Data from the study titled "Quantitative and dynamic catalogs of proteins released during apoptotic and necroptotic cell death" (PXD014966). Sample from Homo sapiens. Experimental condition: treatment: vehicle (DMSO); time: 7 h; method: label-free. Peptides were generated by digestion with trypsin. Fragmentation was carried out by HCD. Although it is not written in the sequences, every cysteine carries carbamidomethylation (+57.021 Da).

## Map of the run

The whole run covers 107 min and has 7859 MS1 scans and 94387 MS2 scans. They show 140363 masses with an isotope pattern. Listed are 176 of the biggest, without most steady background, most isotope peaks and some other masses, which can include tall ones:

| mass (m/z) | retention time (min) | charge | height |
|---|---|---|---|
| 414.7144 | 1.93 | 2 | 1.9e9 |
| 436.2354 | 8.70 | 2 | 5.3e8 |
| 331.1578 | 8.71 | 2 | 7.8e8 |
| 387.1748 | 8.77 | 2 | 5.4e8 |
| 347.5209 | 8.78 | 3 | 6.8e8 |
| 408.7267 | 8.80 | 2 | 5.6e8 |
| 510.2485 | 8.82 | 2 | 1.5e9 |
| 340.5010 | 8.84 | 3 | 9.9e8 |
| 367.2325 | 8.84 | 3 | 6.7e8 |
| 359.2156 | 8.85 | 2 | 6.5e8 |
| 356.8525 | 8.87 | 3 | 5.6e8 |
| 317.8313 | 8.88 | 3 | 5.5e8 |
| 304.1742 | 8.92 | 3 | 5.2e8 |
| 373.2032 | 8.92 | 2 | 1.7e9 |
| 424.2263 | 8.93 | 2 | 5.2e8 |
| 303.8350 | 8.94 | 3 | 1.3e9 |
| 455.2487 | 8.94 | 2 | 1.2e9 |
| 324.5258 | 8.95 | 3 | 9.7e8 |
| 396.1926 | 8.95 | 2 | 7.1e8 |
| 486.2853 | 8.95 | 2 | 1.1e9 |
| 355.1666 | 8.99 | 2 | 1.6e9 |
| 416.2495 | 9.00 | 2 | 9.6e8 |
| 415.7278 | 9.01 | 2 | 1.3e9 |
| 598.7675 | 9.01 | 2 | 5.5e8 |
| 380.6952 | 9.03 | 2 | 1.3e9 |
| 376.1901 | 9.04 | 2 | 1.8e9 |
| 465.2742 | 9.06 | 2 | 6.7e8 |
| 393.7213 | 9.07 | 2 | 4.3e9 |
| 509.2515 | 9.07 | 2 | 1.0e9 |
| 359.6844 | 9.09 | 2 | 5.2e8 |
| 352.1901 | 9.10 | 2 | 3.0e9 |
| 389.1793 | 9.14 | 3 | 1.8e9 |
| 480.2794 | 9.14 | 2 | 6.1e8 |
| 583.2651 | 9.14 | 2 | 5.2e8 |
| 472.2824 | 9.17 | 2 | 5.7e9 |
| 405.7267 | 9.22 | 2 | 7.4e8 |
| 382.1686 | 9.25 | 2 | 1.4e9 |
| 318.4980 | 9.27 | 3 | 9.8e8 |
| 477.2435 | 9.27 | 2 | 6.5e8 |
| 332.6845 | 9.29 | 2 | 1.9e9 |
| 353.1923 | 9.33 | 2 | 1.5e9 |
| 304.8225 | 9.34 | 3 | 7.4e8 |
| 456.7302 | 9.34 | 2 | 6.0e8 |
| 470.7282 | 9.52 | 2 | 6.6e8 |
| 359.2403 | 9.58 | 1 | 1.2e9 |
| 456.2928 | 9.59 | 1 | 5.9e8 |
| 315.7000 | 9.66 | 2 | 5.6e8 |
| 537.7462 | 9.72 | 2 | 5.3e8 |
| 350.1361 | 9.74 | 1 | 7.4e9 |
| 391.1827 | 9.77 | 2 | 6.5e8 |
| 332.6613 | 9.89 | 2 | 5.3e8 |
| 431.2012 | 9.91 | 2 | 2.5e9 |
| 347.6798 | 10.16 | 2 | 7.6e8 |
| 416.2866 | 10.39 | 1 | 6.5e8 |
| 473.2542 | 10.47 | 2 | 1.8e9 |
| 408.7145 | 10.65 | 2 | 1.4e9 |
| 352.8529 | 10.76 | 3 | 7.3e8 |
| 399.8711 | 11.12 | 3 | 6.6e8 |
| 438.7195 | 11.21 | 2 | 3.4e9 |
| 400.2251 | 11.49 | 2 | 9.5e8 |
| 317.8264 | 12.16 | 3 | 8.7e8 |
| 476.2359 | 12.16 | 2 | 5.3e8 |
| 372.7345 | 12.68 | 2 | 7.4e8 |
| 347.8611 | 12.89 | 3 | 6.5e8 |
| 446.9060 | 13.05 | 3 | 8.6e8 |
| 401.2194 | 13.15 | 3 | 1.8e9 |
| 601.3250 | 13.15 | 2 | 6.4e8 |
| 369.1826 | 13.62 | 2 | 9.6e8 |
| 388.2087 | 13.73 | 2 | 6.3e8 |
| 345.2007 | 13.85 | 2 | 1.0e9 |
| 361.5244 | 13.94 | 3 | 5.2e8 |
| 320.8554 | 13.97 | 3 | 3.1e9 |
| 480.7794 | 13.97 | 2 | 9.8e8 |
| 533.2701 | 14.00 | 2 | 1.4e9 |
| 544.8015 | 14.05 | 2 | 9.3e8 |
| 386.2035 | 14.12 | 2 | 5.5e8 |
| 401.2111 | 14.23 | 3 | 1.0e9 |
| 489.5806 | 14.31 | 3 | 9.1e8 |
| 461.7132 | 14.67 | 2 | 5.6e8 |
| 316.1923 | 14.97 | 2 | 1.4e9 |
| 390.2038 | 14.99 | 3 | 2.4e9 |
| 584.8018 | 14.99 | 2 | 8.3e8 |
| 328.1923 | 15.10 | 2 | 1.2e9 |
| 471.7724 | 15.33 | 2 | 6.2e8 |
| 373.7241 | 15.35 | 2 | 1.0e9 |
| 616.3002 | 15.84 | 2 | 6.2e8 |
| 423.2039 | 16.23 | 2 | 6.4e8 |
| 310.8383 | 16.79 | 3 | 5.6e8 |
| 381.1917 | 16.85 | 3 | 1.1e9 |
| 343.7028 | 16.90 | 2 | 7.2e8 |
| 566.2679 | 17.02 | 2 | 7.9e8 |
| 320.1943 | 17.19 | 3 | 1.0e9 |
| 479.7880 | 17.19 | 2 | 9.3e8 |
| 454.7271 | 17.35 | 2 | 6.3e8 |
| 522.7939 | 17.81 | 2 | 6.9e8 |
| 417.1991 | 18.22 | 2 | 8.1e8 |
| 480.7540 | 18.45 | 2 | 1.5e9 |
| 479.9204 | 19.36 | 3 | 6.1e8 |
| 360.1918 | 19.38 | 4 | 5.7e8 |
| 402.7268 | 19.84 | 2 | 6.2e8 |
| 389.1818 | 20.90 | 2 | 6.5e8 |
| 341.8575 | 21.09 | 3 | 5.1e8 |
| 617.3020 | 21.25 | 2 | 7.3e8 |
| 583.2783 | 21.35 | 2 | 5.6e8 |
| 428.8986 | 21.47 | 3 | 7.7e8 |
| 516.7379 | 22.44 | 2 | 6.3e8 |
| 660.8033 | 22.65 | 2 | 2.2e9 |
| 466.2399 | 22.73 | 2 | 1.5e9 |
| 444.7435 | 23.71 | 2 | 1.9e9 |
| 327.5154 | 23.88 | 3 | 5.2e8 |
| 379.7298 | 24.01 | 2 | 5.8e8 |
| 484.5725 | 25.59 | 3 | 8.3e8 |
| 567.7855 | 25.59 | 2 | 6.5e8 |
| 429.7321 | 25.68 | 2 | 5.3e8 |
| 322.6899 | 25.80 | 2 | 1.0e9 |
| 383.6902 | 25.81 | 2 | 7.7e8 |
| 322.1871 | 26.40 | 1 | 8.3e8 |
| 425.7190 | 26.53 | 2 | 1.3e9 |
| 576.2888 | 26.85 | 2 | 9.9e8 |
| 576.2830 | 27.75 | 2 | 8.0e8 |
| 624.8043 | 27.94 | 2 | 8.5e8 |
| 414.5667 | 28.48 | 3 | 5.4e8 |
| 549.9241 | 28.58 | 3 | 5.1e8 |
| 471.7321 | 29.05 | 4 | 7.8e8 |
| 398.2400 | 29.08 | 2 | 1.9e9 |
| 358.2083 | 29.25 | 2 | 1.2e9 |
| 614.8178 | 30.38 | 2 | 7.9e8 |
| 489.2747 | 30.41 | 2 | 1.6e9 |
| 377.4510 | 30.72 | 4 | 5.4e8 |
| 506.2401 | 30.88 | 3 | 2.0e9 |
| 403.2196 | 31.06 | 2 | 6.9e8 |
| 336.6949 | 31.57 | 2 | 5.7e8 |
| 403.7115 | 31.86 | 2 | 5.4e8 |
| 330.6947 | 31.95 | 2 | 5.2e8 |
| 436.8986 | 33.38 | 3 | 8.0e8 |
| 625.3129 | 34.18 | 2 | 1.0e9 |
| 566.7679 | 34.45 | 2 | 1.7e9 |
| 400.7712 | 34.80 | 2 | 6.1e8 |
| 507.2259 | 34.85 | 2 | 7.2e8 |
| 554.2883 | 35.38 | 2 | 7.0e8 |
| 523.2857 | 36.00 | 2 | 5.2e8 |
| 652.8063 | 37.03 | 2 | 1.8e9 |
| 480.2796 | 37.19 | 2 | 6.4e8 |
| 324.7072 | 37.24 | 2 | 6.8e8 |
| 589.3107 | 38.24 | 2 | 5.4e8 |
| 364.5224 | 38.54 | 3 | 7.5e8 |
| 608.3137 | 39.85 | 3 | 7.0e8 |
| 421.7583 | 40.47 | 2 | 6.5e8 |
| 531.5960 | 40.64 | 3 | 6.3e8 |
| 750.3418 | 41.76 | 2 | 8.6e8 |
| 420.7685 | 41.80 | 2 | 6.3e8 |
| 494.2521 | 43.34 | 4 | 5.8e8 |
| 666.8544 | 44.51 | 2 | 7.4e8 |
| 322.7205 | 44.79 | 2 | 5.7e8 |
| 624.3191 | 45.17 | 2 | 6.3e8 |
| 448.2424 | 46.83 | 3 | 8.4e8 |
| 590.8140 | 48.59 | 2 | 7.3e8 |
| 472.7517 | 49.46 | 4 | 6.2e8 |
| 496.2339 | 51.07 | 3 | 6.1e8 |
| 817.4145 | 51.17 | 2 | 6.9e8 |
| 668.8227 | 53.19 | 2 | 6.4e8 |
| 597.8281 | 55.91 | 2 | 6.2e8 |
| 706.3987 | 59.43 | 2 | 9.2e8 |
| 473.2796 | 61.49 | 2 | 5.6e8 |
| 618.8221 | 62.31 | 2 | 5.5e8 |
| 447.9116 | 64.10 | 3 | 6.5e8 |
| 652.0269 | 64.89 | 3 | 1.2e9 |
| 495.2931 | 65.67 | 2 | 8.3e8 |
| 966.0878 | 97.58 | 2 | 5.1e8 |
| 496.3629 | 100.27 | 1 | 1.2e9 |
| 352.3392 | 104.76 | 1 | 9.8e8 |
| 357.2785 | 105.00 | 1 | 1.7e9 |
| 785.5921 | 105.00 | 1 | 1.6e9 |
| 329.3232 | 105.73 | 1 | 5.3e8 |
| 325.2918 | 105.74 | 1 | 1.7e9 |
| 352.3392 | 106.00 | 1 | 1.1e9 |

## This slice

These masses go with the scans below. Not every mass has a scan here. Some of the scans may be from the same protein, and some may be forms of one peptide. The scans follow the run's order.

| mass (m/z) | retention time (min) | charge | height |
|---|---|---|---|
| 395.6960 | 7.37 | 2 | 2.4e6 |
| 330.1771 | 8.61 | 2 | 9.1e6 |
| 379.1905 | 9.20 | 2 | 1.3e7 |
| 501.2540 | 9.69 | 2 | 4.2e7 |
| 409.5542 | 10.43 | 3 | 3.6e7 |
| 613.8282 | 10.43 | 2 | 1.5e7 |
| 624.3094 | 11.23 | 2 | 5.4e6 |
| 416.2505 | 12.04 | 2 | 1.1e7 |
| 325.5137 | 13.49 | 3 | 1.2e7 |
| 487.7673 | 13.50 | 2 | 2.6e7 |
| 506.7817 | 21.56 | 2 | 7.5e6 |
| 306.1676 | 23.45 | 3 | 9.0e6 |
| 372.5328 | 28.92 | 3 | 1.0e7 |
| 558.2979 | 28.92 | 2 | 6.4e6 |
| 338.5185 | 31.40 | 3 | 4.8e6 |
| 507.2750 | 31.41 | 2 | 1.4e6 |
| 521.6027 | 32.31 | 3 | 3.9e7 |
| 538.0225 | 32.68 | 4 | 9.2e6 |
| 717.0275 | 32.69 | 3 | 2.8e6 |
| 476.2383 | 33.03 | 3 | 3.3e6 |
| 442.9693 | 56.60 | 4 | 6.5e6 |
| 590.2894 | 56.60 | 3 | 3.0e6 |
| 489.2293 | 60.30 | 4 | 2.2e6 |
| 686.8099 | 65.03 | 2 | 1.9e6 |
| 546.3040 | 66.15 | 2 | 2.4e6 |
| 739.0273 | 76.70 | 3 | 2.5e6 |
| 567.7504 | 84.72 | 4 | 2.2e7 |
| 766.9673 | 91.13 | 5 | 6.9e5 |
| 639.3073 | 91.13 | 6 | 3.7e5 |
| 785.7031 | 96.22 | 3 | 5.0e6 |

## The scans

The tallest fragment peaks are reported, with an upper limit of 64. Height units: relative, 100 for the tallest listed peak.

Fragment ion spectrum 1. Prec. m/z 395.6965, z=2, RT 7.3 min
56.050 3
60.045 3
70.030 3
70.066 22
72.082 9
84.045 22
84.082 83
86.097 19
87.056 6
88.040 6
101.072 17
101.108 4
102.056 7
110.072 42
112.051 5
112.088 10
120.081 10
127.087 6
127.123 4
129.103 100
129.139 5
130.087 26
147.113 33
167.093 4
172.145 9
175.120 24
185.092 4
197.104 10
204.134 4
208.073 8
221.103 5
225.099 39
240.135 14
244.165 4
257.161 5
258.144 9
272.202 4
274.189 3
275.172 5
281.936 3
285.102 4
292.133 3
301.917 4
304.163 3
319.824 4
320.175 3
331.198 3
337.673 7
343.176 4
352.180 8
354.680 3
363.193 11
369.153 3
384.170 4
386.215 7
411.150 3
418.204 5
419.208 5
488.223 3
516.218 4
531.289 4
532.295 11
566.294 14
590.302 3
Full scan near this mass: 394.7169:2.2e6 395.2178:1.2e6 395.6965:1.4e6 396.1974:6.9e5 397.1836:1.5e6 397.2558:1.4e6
Proposed peptide: SHSGFQK
Certainty: secure
From: Origin recognition complex subunit 3 (ORC3, Q9UBD5)
Peak labels: 60.05 a1, 84.05 immonium Q-NH3, 84.08 immonium K-NH3, 101.07 immonium Q, 101.11 immonium K, 110.07 immonium H, 120.08 immonium F, 129.10 y1-H2O, 130.09 y1-NH3, 147.11 y1, 197.10 a2, 225.10 b2, 240.14 y4++, 257.16 y2-H2O, 258.14 y2-NH3, 275.17 y2, 343.18 y6-H2O++, 352.18 y6++, 369.15 b4, 488.22 a5, 516.22 b5, 566.29 y5

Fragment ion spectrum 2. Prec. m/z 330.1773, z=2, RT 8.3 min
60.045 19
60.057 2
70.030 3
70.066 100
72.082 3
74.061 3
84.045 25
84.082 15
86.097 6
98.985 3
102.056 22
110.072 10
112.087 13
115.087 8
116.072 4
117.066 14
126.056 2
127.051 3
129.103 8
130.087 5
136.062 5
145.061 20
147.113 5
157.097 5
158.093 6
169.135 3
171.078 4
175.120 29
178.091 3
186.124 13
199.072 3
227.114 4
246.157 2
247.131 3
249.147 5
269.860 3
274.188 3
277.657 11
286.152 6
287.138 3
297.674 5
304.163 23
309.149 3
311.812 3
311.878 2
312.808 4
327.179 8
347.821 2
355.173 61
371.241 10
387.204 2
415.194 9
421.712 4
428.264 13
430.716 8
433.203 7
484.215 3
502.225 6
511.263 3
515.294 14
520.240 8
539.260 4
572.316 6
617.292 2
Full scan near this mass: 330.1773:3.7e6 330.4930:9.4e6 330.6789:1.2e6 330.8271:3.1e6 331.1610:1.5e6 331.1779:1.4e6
Proposed peptide: SGSGPVR
Certainty: secure
From: Nucleoplasmin-3 (NPM3, O75607)
Peak labels: 60.05 a1, 70.07 immonium P, 72.08 immonium V, 112.09 immonium R-NH3, 117.07 a2, 127.05 b2-H2O, 145.06 b2, 158.09 y1-NH3, 175.12 y1, 249.15 y5-H2O++, 274.19 y2, 277.66 y6-H2O++, 371.24 y3, 428.26 y4, 515.29 y5, 572.32 y6

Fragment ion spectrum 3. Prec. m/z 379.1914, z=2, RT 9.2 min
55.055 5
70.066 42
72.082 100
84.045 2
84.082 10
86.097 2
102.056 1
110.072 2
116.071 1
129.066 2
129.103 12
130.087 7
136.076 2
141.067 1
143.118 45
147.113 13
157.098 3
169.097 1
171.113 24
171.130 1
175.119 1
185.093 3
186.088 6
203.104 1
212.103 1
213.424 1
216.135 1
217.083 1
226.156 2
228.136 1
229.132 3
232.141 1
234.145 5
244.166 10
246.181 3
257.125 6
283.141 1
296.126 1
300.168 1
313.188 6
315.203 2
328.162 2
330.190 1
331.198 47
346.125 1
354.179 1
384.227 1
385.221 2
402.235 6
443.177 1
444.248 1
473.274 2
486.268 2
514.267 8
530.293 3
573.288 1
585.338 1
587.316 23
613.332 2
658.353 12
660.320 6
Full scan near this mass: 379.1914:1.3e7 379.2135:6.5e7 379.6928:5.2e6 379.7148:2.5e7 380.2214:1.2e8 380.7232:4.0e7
Proposed peptide: PSEEAPK
Certainty: probable
From: Coiled-coil domain-containing protein 86 (CCDC86, Q9H6F5)
Peak labels: 70.07 immonium P, 84.05 immonium E-H2O, 84.08 immonium K-NH3, 102.06 immonium E, 129.10 y1-H2O, 130.09 y1-NH3, 147.11 y1, 157.10 a2, 185.09 b2, 226.16 y2-H2O, 244.17 y2, 296.13 b3-H2O, 315.20 y3, 443.18 b4, 444.25 y4, 573.29 y5, 660.32 y6

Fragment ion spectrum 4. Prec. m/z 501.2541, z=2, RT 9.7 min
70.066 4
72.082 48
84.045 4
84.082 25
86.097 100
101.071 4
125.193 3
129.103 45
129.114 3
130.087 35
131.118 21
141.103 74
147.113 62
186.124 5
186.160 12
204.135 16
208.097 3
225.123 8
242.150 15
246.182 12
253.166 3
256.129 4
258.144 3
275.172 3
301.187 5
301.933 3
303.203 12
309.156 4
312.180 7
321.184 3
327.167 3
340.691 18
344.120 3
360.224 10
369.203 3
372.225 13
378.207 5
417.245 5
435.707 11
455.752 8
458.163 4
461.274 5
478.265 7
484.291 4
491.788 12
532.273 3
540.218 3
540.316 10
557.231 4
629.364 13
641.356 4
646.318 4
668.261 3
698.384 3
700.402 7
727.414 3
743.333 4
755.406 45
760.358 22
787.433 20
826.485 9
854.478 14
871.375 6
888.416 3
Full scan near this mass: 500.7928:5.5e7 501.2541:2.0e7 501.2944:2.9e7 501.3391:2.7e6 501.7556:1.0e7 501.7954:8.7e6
Proposed peptide: IQNNDNVGK
Certainty: secure
From: Serine/arginine-rich splicing factor 4 (SRSF4, Q08170)
Peak labels: 72.08 immonium V, 84.05 immonium Q-NH3, 84.08 immonium K-NH3, 86.10 immonium L/I, 101.07 immonium Q, 129.10 y1-H2O, 130.09 y1-NH3, 147.11 y1, 186.12 y2-H2O, 204.14 y2, 225.12 b2-NH3, 242.15 b2, 303.20 y3, 344.12 int(NND), 417.25 y4, 435.71 y8-H2O++, 458.16 int(NNDN), 532.27 y5, 646.32 y6, 743.33 y7-NH3, 760.36 y7, 888.42 y8

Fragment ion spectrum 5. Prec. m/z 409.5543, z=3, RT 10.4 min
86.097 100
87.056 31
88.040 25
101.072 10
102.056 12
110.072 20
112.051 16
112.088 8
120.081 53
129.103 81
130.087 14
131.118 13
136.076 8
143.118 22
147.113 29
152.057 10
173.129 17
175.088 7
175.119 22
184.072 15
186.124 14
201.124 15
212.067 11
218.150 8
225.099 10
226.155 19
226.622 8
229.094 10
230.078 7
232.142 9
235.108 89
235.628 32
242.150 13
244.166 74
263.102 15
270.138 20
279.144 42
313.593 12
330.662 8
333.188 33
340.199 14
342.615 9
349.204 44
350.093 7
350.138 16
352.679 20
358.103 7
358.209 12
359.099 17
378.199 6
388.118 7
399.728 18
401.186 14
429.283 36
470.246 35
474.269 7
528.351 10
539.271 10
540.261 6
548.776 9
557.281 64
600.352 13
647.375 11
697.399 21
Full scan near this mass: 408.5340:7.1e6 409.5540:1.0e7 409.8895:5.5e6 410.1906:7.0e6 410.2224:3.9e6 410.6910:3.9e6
Compared with scan 4, the neutral mass is about 225.15 Da heavier. Shared peaks include that scan's b2 and y1. Moved by the same mass: that scan's y2 to 429.28 (y4 here), y3 to 528.35 (y5 here).
Proposed peptide: IQNNDNVGKPK
Certainty: secure
From: Serine/arginine-rich splicing factor 4 (SRSF4, Q08170)
Peak labels: 86.10 immonium L/I, 87.06 immonium N, 88.04 immonium D, 101.07 immonium Q, 129.10 y1-H2O, 130.09 y1-NH3, 147.11 y1, 226.16 y2-H2O, 242.15 b2, 244.17 y2, 429.28 y4, 528.35 y5, 548.78 y10-NH3++, 557.28 y10++

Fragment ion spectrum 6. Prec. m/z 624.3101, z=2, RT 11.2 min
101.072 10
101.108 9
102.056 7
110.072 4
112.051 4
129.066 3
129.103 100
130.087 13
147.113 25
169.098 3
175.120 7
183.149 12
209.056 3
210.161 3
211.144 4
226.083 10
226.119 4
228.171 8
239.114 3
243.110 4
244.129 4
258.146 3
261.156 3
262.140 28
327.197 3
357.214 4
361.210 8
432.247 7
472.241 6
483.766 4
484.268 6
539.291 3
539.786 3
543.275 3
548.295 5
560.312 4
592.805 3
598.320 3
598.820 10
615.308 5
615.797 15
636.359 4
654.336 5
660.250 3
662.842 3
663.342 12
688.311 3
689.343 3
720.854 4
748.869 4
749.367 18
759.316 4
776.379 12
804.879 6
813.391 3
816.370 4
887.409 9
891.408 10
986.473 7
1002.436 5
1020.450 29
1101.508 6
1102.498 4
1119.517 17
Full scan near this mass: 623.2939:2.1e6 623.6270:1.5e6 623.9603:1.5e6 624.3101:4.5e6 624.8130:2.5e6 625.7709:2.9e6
Proposed peptide: KVEDSEQAVDK
Certainty: secure
From: BRCA1-A complex subunit Abraxas 1 (ABRAXAS1, Q6UWZ7)
Peak labels: 101.07 immonium Q, 101.11 a1, 102.06 immonium E, 129.10 y1-H2O, 130.09 y1-NH3, 147.11 y1, 210.16 b2-H2O, 211.14 b2-NH3, 228.17 b2, 244.13 y2-H2O, 262.14 y2, 357.21 b3, 361.21 y3, 432.25 y4, 472.24 b4, 543.28 y5-NH3, 615.31 precursor-H2O++, 615.80 precursor-NH3++, 688.31 b6, 689.34 y6, 776.38 y7, 816.37 b7, 887.41 b8, 891.41 y8, 986.47 b9, 1002.44 y9-H2O, 1020.45 y9, 1101.51 b10, 1102.50 y10-NH3, 1119.52 y10

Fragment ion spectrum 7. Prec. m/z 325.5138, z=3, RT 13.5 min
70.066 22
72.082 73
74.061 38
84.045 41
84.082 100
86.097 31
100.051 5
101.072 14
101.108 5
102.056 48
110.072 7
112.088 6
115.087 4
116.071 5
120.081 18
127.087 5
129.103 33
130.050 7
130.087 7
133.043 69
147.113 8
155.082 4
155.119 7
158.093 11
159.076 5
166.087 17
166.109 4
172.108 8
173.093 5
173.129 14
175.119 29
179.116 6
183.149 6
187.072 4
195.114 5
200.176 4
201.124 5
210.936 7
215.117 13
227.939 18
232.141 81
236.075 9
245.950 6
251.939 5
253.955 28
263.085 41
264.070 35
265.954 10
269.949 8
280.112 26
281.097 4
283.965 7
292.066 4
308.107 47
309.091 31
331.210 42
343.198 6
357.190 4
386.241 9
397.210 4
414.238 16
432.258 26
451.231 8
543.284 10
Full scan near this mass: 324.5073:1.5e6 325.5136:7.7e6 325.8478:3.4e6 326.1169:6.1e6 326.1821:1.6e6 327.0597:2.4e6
Proposed peptide: KVDAETVGR
Certainty: secure
From: Uridine 5'-monophosphate synthase (UMPS, P11172)
Peak labels: 72.08 immonium V, 74.06 immonium T, 84.05 immonium E-H2O, 84.08 immonium K-NH3, 101.11 a1, 102.06 immonium E, 112.09 immonium R-NH3, 158.09 y1-NH3, 166.11 y3++, 175.12 y1, 200.18 a2, 215.12 y2-NH3, 232.14 y2, 331.21 y3, 343.20 b3, 386.24 a4, 397.21 b4-NH3, 414.24 b4, 432.26 y4, 543.28 b5

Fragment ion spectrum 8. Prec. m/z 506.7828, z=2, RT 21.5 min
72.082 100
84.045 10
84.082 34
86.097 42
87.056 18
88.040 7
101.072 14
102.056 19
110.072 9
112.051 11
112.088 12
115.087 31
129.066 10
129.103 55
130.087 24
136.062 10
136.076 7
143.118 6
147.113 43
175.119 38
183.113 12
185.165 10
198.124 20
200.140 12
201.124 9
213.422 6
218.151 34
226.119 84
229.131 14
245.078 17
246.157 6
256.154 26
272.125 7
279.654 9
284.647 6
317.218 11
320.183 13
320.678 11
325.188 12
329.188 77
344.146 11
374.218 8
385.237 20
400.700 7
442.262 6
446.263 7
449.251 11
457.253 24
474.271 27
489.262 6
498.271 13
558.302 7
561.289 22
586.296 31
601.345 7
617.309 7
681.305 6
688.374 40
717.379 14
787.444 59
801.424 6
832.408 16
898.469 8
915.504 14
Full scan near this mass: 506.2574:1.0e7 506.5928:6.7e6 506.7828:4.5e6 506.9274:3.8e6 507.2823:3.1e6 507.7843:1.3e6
Proposed peptide: PQVSNIQAR
Certainty: secure
From: Fibronectin type III domain-containing protein 3B (FNDC3B, Q53EP0)
Peak labels: 72.08 immonium V, 84.05 immonium Q-NH3, 86.10 immonium L/I, 87.06 immonium N, 101.07 immonium Q, 112.09 immonium R-NH3, 175.12 y1, 198.12 a2, 226.12 b2, 229.13 y2-NH3, 246.16 y2, 325.19 b3, 374.22 y3, 449.25 y8-H2O++, 498.27 precursor-NH3++, 601.35 y5, 688.37 y6, 787.44 y7, 898.47 y8-NH3, 915.50 y8

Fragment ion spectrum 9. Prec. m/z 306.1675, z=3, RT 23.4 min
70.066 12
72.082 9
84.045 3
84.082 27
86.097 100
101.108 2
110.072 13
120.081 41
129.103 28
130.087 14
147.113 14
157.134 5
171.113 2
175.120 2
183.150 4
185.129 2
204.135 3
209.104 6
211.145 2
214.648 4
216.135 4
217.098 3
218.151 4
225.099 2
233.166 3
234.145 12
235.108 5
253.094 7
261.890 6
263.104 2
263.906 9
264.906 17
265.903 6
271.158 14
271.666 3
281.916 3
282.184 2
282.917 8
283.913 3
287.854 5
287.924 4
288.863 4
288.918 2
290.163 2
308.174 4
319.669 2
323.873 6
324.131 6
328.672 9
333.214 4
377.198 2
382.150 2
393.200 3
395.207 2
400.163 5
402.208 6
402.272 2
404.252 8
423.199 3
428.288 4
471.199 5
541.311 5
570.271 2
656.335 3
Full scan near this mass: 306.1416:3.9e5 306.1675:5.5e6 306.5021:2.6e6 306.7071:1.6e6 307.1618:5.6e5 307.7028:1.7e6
Proposed peptide: LFDHAVSK
Certainty: secure
From: Long-chain-fatty-acid--CoA ligase 4 (ACSL4, O60488)
Peak labels: 72.08 immonium V, 84.08 immonium K-NH3, 86.10 immonium L/I, 101.11 immonium K, 110.07 immonium H, 120.08 immonium F, 129.10 y1-H2O, 130.09 y1-NH3, 147.11 y1, 171.11 int(AV), 209.10 int(HA), 216.14 y2-H2O, 225.10 int(DH-CO), 233.17 a2, 234.15 y2, 235.11 int(FD-CO), 253.09 int(DH), 263.10 int(FD), 271.16 y5++, 308.17 int(HAV), 319.67 y6-H2O++, 324.13 int(DHA), 328.67 y6++, 333.21 y3, 393.20 y7-H2O++, 395.21 int(HAVS), 400.16 int(FDH), 402.21 y7++, 404.25 y4, 423.20 int(DHAV), 471.20 int(FDHA), 541.31 y5, 656.34 y6

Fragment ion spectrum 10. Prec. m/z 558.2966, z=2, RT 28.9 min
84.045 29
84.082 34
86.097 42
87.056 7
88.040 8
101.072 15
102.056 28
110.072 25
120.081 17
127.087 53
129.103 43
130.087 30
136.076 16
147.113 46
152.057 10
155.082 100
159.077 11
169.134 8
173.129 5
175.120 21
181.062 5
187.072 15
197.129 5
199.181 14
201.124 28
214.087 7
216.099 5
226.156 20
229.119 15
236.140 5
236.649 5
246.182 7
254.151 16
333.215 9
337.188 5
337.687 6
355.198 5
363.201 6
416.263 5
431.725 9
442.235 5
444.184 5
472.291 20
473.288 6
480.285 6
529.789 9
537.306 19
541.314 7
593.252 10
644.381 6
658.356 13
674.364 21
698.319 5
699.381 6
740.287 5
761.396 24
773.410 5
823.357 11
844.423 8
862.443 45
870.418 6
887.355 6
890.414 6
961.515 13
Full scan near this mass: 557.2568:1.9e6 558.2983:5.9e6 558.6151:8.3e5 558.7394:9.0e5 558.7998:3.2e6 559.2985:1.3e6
Proposed peptide: GPVTSHGFSVK
Certainty: secure
From: Fibronectin type III domain-containing protein 3B (FNDC3B, Q53EP0)
Peak labels: 84.08 immonium K-NH3, 110.07 immonium H, 120.08 immonium F, 127.09 a2, 129.10 y1-H2O, 130.09 y1-NH3, 147.11 y1, 155.08 b2, 169.13 int(PV-CO), 173.13 int(VT-CO), 197.13 int(PV), 201.12 int(VT), 226.16 a3, 236.14 b3-H2O, 246.18 y2, 254.15 b3, 333.22 y3, 337.19 b4-H2O, 337.69 y6++, 355.20 b4, 431.73 y8++, 442.24 b5, 480.29 y4, 529.79 y10++, 537.31 y5, 674.36 y6, 761.40 y7, 862.44 y8, 870.42 b9, 961.52 y9
Probable co-eluting peptide: VEFM(ox)DDTSR, charge 2, m/z 558.24; its peaks: 175.12 y1, 229.12 b2, 363.20 y3, 593.25 y5, 740.29 y6, 887.36 y7

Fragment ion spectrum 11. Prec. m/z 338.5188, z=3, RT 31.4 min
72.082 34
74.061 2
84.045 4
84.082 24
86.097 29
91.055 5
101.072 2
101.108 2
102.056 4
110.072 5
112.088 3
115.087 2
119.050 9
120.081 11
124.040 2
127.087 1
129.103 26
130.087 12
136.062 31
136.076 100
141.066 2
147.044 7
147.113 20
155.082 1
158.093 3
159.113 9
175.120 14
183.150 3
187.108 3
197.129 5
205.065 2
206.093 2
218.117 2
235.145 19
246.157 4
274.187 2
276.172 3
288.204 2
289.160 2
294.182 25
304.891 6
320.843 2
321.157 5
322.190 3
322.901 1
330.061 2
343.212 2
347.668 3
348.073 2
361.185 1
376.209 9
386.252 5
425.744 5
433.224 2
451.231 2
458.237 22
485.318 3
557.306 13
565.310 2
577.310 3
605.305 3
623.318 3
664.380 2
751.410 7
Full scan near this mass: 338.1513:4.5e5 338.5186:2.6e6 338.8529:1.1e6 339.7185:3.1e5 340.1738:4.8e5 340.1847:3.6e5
Proposed peptide: YVSVRDFK
Certainty: secure
From: Activated RNA polymerase II transcriptional coactivator p15 (SUB1, P53999)
Peak labels: 72.08 immonium V, 74.06 y1++, 84.08 immonium K-NH3, 101.11 immonium K, 112.09 immonium R-NH3, 120.08 immonium F, 129.10 y1-H2O, 130.09 y1-NH3, 136.08 immonium Y, 147.11 y1, 159.11 int(VS-CO), 187.11 int(VS), 235.15 a2, 276.17 y2-H2O, 294.18 y2, 343.21 int(SVR), 376.21 y6++, 425.74 y7++, 458.24 int(SVRD), 565.31 y4, 664.38 y5, 751.41 y6

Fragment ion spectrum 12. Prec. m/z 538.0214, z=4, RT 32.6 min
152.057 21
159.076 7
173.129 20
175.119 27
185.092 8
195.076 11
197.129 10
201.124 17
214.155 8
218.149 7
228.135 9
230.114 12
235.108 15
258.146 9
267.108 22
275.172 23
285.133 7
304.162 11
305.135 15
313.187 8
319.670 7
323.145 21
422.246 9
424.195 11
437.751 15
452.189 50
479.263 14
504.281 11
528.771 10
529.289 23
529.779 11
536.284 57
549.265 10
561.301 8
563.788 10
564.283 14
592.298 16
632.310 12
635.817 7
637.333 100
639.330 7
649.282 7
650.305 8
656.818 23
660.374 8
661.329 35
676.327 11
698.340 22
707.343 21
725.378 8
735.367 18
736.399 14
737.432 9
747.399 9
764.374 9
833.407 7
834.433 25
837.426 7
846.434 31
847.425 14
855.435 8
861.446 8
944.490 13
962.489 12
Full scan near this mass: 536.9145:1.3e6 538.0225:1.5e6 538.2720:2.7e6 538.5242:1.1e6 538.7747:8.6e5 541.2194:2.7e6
Proposed peptide: GQHEPSKPPPAGETVTGGFGAK
Certainty: secure
From: Coiled-coil domain-containing protein 86 (CCDC86, Q9H6F5)
Peak labels: 159.08 int(TG), 185.09 int(PS), 201.12 y2-NH3, 218.15 y2, 258.15 y3-NH3, 267.11 int(HE), 275.17 y3, 305.14 b3-H2O, 313.19 int(PSK), 323.15 b3, 422.25 y4, 424.20 a4, 452.19 b4, 479.26 y5, 536.28 y6, 549.27 int(PPPAGE), 563.79 b11++, 592.30 b12++, 637.33 y7, 656.82 b13++, 698.34 b14-H2O++, 707.34 b14++, 736.40 y8, 764.37 b7

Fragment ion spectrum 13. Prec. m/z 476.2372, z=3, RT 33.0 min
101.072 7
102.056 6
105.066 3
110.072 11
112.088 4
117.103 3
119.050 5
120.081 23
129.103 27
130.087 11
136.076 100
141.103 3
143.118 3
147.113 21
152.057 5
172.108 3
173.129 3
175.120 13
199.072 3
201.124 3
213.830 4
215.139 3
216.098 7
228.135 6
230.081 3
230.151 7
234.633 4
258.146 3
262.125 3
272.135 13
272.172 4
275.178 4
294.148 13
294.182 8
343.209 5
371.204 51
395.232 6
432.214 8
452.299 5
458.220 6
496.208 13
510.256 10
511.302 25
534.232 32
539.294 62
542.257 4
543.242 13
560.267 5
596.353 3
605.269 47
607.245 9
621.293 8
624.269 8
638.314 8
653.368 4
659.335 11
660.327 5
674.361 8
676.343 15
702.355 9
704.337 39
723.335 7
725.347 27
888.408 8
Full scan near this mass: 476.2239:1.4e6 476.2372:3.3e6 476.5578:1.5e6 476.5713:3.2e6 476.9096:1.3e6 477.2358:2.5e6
Proposed peptide: RDVPAYSQDTFK
Certainty: secure
From: Dolichyl-diphosphooligosaccharide--protein glycosyltransferase subunit 1 (RPN1, P04843)
Peak labels: 101.07 immonium Q, 112.09 immonium R-NH3, 120.08 immonium F, 129.10 y1-H2O, 130.09 y1-NH3, 136.08 immonium Y, 147.11 y1, 216.10 int(SQ), 234.63 b4++, 272.14 b2, 294.18 y2, 343.21 a3, 371.20 b3, 395.23 y3, 510.26 y4, 511.30 a5, 539.29 b5, 621.29 y5-NH3, 638.31 y5, 674.36 a6, 702.36 b6, 725.35 y6, 888.41 y7

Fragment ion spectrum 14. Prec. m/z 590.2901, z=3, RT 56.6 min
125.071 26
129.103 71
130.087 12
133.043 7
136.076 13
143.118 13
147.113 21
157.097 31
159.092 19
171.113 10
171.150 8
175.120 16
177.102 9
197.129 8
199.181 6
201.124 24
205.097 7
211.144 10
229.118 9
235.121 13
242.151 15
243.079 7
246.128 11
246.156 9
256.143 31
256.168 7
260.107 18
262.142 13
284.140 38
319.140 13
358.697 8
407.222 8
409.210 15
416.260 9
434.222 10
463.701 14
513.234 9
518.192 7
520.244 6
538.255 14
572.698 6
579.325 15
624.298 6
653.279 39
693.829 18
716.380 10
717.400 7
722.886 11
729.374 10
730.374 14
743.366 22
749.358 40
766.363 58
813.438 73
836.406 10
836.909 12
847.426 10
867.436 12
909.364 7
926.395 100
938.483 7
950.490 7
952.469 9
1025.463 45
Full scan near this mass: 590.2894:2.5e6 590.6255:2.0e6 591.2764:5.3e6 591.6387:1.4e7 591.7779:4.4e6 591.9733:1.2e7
Proposed peptide: PWVSDFSHPHYLAGR
Certainty: secure
From: Cytosolic non-specific dipeptidase (CNDP2, Q96KP4)
Peak labels: 136.08 immonium Y, 159.09 immonium W, 175.12 y1, 242.15 int(LAG), 256.14 a2, 284.14 b2, 358.70 y6++, 407.22 y7++, 416.26 y4, 579.33 y5, 693.83 y12++, 716.38 y6, 743.37 y13++, 813.44 y7, 836.41 y14++, 836.91 y14++ iso1, 950.49 y8

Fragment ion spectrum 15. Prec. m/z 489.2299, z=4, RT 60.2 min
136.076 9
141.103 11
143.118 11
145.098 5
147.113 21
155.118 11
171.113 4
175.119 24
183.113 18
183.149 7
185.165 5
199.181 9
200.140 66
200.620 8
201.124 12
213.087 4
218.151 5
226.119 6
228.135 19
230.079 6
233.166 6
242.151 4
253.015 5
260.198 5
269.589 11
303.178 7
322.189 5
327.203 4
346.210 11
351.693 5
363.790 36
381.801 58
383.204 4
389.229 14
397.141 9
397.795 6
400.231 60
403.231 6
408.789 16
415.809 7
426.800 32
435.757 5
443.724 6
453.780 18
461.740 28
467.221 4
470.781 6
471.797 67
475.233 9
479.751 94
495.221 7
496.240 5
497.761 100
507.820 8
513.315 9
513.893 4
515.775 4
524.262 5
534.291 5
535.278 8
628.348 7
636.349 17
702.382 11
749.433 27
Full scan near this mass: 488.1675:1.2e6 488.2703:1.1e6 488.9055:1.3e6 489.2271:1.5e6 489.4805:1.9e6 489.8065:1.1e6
Proposed peptide: no confident match

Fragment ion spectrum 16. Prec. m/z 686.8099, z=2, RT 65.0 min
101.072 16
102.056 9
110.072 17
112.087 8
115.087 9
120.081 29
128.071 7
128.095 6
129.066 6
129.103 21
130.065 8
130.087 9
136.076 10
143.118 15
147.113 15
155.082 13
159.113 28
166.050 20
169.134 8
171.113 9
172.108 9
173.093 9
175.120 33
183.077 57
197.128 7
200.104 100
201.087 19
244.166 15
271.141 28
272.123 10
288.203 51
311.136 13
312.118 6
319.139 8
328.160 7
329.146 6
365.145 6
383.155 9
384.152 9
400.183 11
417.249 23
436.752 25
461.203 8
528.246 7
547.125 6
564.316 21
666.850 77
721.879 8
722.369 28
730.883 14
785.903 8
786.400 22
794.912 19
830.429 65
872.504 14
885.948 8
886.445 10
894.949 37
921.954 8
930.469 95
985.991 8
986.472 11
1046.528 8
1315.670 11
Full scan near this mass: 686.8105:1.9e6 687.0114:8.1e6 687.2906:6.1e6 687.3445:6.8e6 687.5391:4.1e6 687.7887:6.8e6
Proposed peptide: no reliable match

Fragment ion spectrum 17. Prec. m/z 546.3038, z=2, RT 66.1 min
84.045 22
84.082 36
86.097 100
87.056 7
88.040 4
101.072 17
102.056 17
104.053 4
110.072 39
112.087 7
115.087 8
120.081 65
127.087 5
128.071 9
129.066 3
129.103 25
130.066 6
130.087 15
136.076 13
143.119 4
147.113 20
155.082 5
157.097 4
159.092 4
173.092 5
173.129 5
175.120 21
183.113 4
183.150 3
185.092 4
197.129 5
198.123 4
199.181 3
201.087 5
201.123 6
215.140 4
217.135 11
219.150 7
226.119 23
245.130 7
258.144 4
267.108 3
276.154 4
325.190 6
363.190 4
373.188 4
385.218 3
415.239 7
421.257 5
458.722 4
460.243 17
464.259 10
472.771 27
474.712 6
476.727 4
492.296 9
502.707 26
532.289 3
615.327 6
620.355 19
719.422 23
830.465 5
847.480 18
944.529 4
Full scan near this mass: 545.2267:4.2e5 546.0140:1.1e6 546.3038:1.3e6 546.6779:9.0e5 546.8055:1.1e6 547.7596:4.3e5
Proposed peptide: FPQVQAFVR
Certainty: secure
From: Selenoprotein F (SELENOF, O60613)
Peak labels: 84.05 immonium Q-NH3, 101.07 immonium Q, 112.09 immonium R-NH3, 120.08 immonium F, 175.12 y1, 217.14 a2, 245.13 b2, 325.19 int(PQV), 373.19 b3, 421.26 y3, 464.26 y8-NH3++, 472.77 y8++, 492.30 y4, 620.36 y5, 719.42 y6, 847.48 y7, 944.53 y8
Probable co-eluting peptide: VREFTM(ox)AEIEHFVDPSEK, charge 4, m/z 545.76; its peaks: 147.11 y1, 276.15 y2, 363.19 y3, 385.22 b3, 460.24 y4, 532.29 b4

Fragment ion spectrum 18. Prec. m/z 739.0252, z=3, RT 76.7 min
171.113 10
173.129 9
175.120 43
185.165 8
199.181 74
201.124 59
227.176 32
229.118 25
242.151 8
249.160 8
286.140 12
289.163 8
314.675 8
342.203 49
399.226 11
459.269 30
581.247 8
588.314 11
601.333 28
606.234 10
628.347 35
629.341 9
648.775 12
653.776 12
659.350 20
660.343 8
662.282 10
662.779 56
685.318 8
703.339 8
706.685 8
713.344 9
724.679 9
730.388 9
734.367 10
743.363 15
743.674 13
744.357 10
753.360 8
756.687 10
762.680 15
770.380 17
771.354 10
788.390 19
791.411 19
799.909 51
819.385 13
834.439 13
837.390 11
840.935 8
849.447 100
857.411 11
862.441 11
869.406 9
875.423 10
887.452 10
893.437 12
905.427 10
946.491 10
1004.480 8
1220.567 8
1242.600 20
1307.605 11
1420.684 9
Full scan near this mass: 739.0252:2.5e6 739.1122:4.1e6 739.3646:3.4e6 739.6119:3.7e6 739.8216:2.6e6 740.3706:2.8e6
Proposed peptide: no confident match

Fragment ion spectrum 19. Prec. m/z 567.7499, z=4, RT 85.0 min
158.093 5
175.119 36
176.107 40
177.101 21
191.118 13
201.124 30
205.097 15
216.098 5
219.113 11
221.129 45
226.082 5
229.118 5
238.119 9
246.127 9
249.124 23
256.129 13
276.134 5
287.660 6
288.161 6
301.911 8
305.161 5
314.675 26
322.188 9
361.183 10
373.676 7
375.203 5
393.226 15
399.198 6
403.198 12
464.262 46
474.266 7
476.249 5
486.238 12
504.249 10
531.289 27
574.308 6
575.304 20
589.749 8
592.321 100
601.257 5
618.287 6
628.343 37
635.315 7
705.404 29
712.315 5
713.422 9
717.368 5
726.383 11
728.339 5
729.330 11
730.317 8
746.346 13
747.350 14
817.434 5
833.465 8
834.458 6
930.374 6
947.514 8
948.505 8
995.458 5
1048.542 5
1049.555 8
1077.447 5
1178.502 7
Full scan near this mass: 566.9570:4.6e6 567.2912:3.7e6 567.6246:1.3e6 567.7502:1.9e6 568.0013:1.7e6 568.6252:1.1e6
Proposed peptide: no reliable match
Seems to contain ions of: FTPGTFTNQIQAAFR, charge 3, m/z 566.96; its peaks: 175.12 y1, 249.12 b2, 322.19 y2, 393.23 y3, 403.20 b4, 464.26 y4, 504.25 b5, 592.32 y5, 705.40 y6, 833.47 y7

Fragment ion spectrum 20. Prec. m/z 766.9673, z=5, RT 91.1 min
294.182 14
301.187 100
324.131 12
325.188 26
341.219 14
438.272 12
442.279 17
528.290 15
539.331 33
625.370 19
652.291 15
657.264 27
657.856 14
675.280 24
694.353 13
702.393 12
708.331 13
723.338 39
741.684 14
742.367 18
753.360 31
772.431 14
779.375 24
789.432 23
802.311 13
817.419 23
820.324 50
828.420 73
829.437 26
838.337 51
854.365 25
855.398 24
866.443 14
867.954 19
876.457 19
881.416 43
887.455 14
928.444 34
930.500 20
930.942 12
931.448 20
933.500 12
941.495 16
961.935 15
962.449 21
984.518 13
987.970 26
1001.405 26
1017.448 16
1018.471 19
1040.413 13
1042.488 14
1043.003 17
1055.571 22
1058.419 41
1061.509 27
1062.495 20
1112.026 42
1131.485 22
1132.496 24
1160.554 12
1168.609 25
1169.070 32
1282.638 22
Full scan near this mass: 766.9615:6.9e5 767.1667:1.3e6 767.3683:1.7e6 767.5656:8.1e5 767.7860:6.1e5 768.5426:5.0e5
Proposed peptide: GHETYSYYGPLNLLTFNVGYHNEHHDFPNIPGK
Certainty: probable
From: Sphingolipid delta(4)-desaturase DES1 (DEGS1, O15121)
Peak labels: 301.19 y3, 324.13 b3, 325.19 int(PLN), 341.22 int(LNL), 438.27 int(PLNL), 625.37 y6, 657.26 b6-H2O, 675.28 b6, 741.68 y19+++, 772.43 y7, 779.38 y20+++, 820.32 b7-H2O, 838.34 b7, 855.40 b15++, 881.42 y15++, 887.46 y8, 930.94 y16++, 931.45 y16++ iso1, 987.97 y17++, 1001.41 b8, 1040.41 b9-H2O, 1058.42 b9, 1061.51 y18++, 1112.03 y19++

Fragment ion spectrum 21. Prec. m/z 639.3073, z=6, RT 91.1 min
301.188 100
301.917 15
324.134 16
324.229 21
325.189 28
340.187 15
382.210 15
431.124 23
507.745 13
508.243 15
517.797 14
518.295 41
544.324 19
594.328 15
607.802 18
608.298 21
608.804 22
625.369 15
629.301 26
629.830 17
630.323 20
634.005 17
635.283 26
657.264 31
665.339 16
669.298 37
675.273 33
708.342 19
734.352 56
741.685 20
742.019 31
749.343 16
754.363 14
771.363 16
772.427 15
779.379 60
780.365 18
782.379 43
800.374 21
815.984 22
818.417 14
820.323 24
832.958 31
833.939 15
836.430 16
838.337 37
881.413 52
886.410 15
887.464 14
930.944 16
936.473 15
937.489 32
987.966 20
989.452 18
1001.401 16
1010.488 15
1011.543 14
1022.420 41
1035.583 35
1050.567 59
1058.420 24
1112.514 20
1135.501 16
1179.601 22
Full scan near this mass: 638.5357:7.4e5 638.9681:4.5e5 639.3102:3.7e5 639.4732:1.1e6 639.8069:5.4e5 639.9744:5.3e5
Same neutral mass as scan 20, in a different charge state and at about the same time. Recurring here: that scan's y3, y6, y8, y15++, y16++, y17++, y19+++ and y20+++.
Proposed peptide: GHETYSYYGPLNLLTFNVGYHNEHHDFPNIPGK
Certainty: probable
From: Sphingolipid delta(4)-desaturase DES1 (DEGS1, O15121)
Peak labels: 301.19 y3, 324.13 b3, 325.19 int(PLN), 382.21 int(GPLN), 625.37 y6, 657.26 b6-H2O, 675.27 b6, 741.69 y19+++, 742.02 y19+++ iso1, 771.36 y13++, 779.38 y20+++, 820.32 b7-H2O, 838.34 b7, 881.41 y15++, 887.46 y8, 930.94 y16++, 987.97 y17++, 1001.40 b8, 1058.42 b9

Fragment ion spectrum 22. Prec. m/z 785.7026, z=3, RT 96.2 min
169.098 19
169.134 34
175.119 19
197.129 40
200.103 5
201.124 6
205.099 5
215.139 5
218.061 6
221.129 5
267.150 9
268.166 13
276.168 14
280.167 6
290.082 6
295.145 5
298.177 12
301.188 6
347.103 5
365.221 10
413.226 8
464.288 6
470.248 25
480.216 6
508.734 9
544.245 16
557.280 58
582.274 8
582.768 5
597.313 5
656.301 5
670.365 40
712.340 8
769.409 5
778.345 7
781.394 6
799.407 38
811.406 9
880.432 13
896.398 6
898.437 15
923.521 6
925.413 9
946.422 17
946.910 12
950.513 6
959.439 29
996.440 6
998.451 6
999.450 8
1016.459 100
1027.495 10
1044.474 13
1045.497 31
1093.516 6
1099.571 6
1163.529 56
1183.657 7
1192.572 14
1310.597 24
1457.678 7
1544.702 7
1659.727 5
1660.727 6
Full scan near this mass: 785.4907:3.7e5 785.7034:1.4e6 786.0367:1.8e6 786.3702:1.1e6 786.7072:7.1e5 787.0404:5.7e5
Proposed peptide: VPAPVTMDSFFFGCELSGHTR
Certainty: secure
From: Nucleoplasmin-3 (NPM3, O75607)
Peak labels: 169.10 int(PA), 169.13 a2, 175.12 y1, 197.13 b2, 201.12 int(VT), 205.10 int(FG), 218.06 int(GC), 267.15 int(FF-CO), 268.17 b3, 276.17 y2, 280.17 int(PVT-H2O), 290.08 int(CE), 295.15 int(FF), 298.18 int(PVT), 347.10 int(GCE), 365.22 b4, 413.23 y3, 464.29 b5, 470.25 y4, 508.73 y9++, 544.25 int(PVTMD), 557.28 y5, 582.27 y10++, 670.37 y6, 781.39 y7-H2O, 799.41 y7, 811.41 b8, 880.43 b9-H2O, 898.44 b9, 959.44 y8, 998.45 y9-H2O, 1016.46 y9, 1027.50 b10-H2O, 1044.47 y18++, 1045.50 b10, 1163.53 y10, 1192.57 b11, 1310.60 y11, 1457.68 y12, 1544.70 y13, 1659.73 y14, 1660.73 y14 iso1

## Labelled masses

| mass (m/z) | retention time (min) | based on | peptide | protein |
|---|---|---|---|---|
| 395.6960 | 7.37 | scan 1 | SHSGFQK | ORC3 |
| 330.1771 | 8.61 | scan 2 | SGSGPVR | NPM3 |
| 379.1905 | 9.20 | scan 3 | PSEEAPK | CCDC86 |
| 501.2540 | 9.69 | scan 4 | IQNNDNVGK | SRSF4 |
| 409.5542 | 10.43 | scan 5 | IQNNDNVGKPK | SRSF4 |
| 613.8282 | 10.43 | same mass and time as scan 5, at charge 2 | IQNNDNVGKPK | SRSF4 |
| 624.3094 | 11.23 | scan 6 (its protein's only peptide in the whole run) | KVEDSEQAVDK | ABRAXAS1 (rests on one peptide) |
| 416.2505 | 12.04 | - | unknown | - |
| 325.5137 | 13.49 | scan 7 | KVDAETVGR | UMPS |
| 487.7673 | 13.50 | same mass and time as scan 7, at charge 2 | KVDAETVGR | UMPS |
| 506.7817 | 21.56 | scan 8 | PQVSNIQAR | FNDC3B |
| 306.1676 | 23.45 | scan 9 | LFDHAVSK | ACSL4 |
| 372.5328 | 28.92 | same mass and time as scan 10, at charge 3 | GPVTSHGFSVK | FNDC3B |
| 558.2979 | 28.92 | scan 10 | GPVTSHGFSVK | FNDC3B |
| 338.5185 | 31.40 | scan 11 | YVSVRDFK | SUB1 |
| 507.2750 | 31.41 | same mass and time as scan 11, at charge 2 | YVSVRDFK | SUB1 |
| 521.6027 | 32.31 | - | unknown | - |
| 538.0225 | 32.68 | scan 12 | GQHEPSKPPPAGETVTGGFGAK | CCDC86 |
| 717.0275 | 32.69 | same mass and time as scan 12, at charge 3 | GQHEPSKPPPAGETVTGGFGAK | CCDC86 |
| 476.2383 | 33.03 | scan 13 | RDVPAYSQDTFK | RPN1 |
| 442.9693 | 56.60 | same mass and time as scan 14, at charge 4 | PWVSDFSHPHYLAGR | CNDP2 |
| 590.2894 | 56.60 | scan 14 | PWVSDFSHPHYLAGR | CNDP2 |
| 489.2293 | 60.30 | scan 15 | unknown | - |
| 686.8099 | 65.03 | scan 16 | unknown | - |
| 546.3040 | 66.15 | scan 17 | FPQVQAFVR | SELENOF |
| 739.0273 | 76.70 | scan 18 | unknown | - |
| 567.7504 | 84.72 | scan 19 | unknown | - |
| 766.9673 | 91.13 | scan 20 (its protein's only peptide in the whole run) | GHETYSYYGPLNLLTFNVGYHNEHHDFPNIPGK | DEGS1 (rests on one peptide) |
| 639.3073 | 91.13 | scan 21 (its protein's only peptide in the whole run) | GHETYSYYGPLNLLTFNVGYHNEHHDFPNIPGK | DEGS1 (rests on one peptide) |
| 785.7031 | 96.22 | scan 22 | VPAPVTMDSFFFGCELSGHTR | NPM3 |

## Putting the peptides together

- Scans 2 and 22: 2 peptides of Nucleoplasmin-3 (NPM3, O75607). These scans cover residues 28-48 and 126-132 of its 178 residues.
- Scans 3 and 12: 2 peptides of Coiled-coil domain-containing protein 86 (CCDC86, Q9H6F5). These scans cover residues 120-126 and 191-212 of its 360 residues.
- Scans 4 and 5: 2 peptides of Serine/arginine-rich splicing factor 4 (SRSF4, Q08170). These scans cover residues 277-287 of its 494 residues.
- Scans 8 and 10: 2 peptides of Fibronectin type III domain-containing protein 3B (FNDC3B, Q53EP0). These scans cover residues 282-290 and 582-592 of its 1204 residues.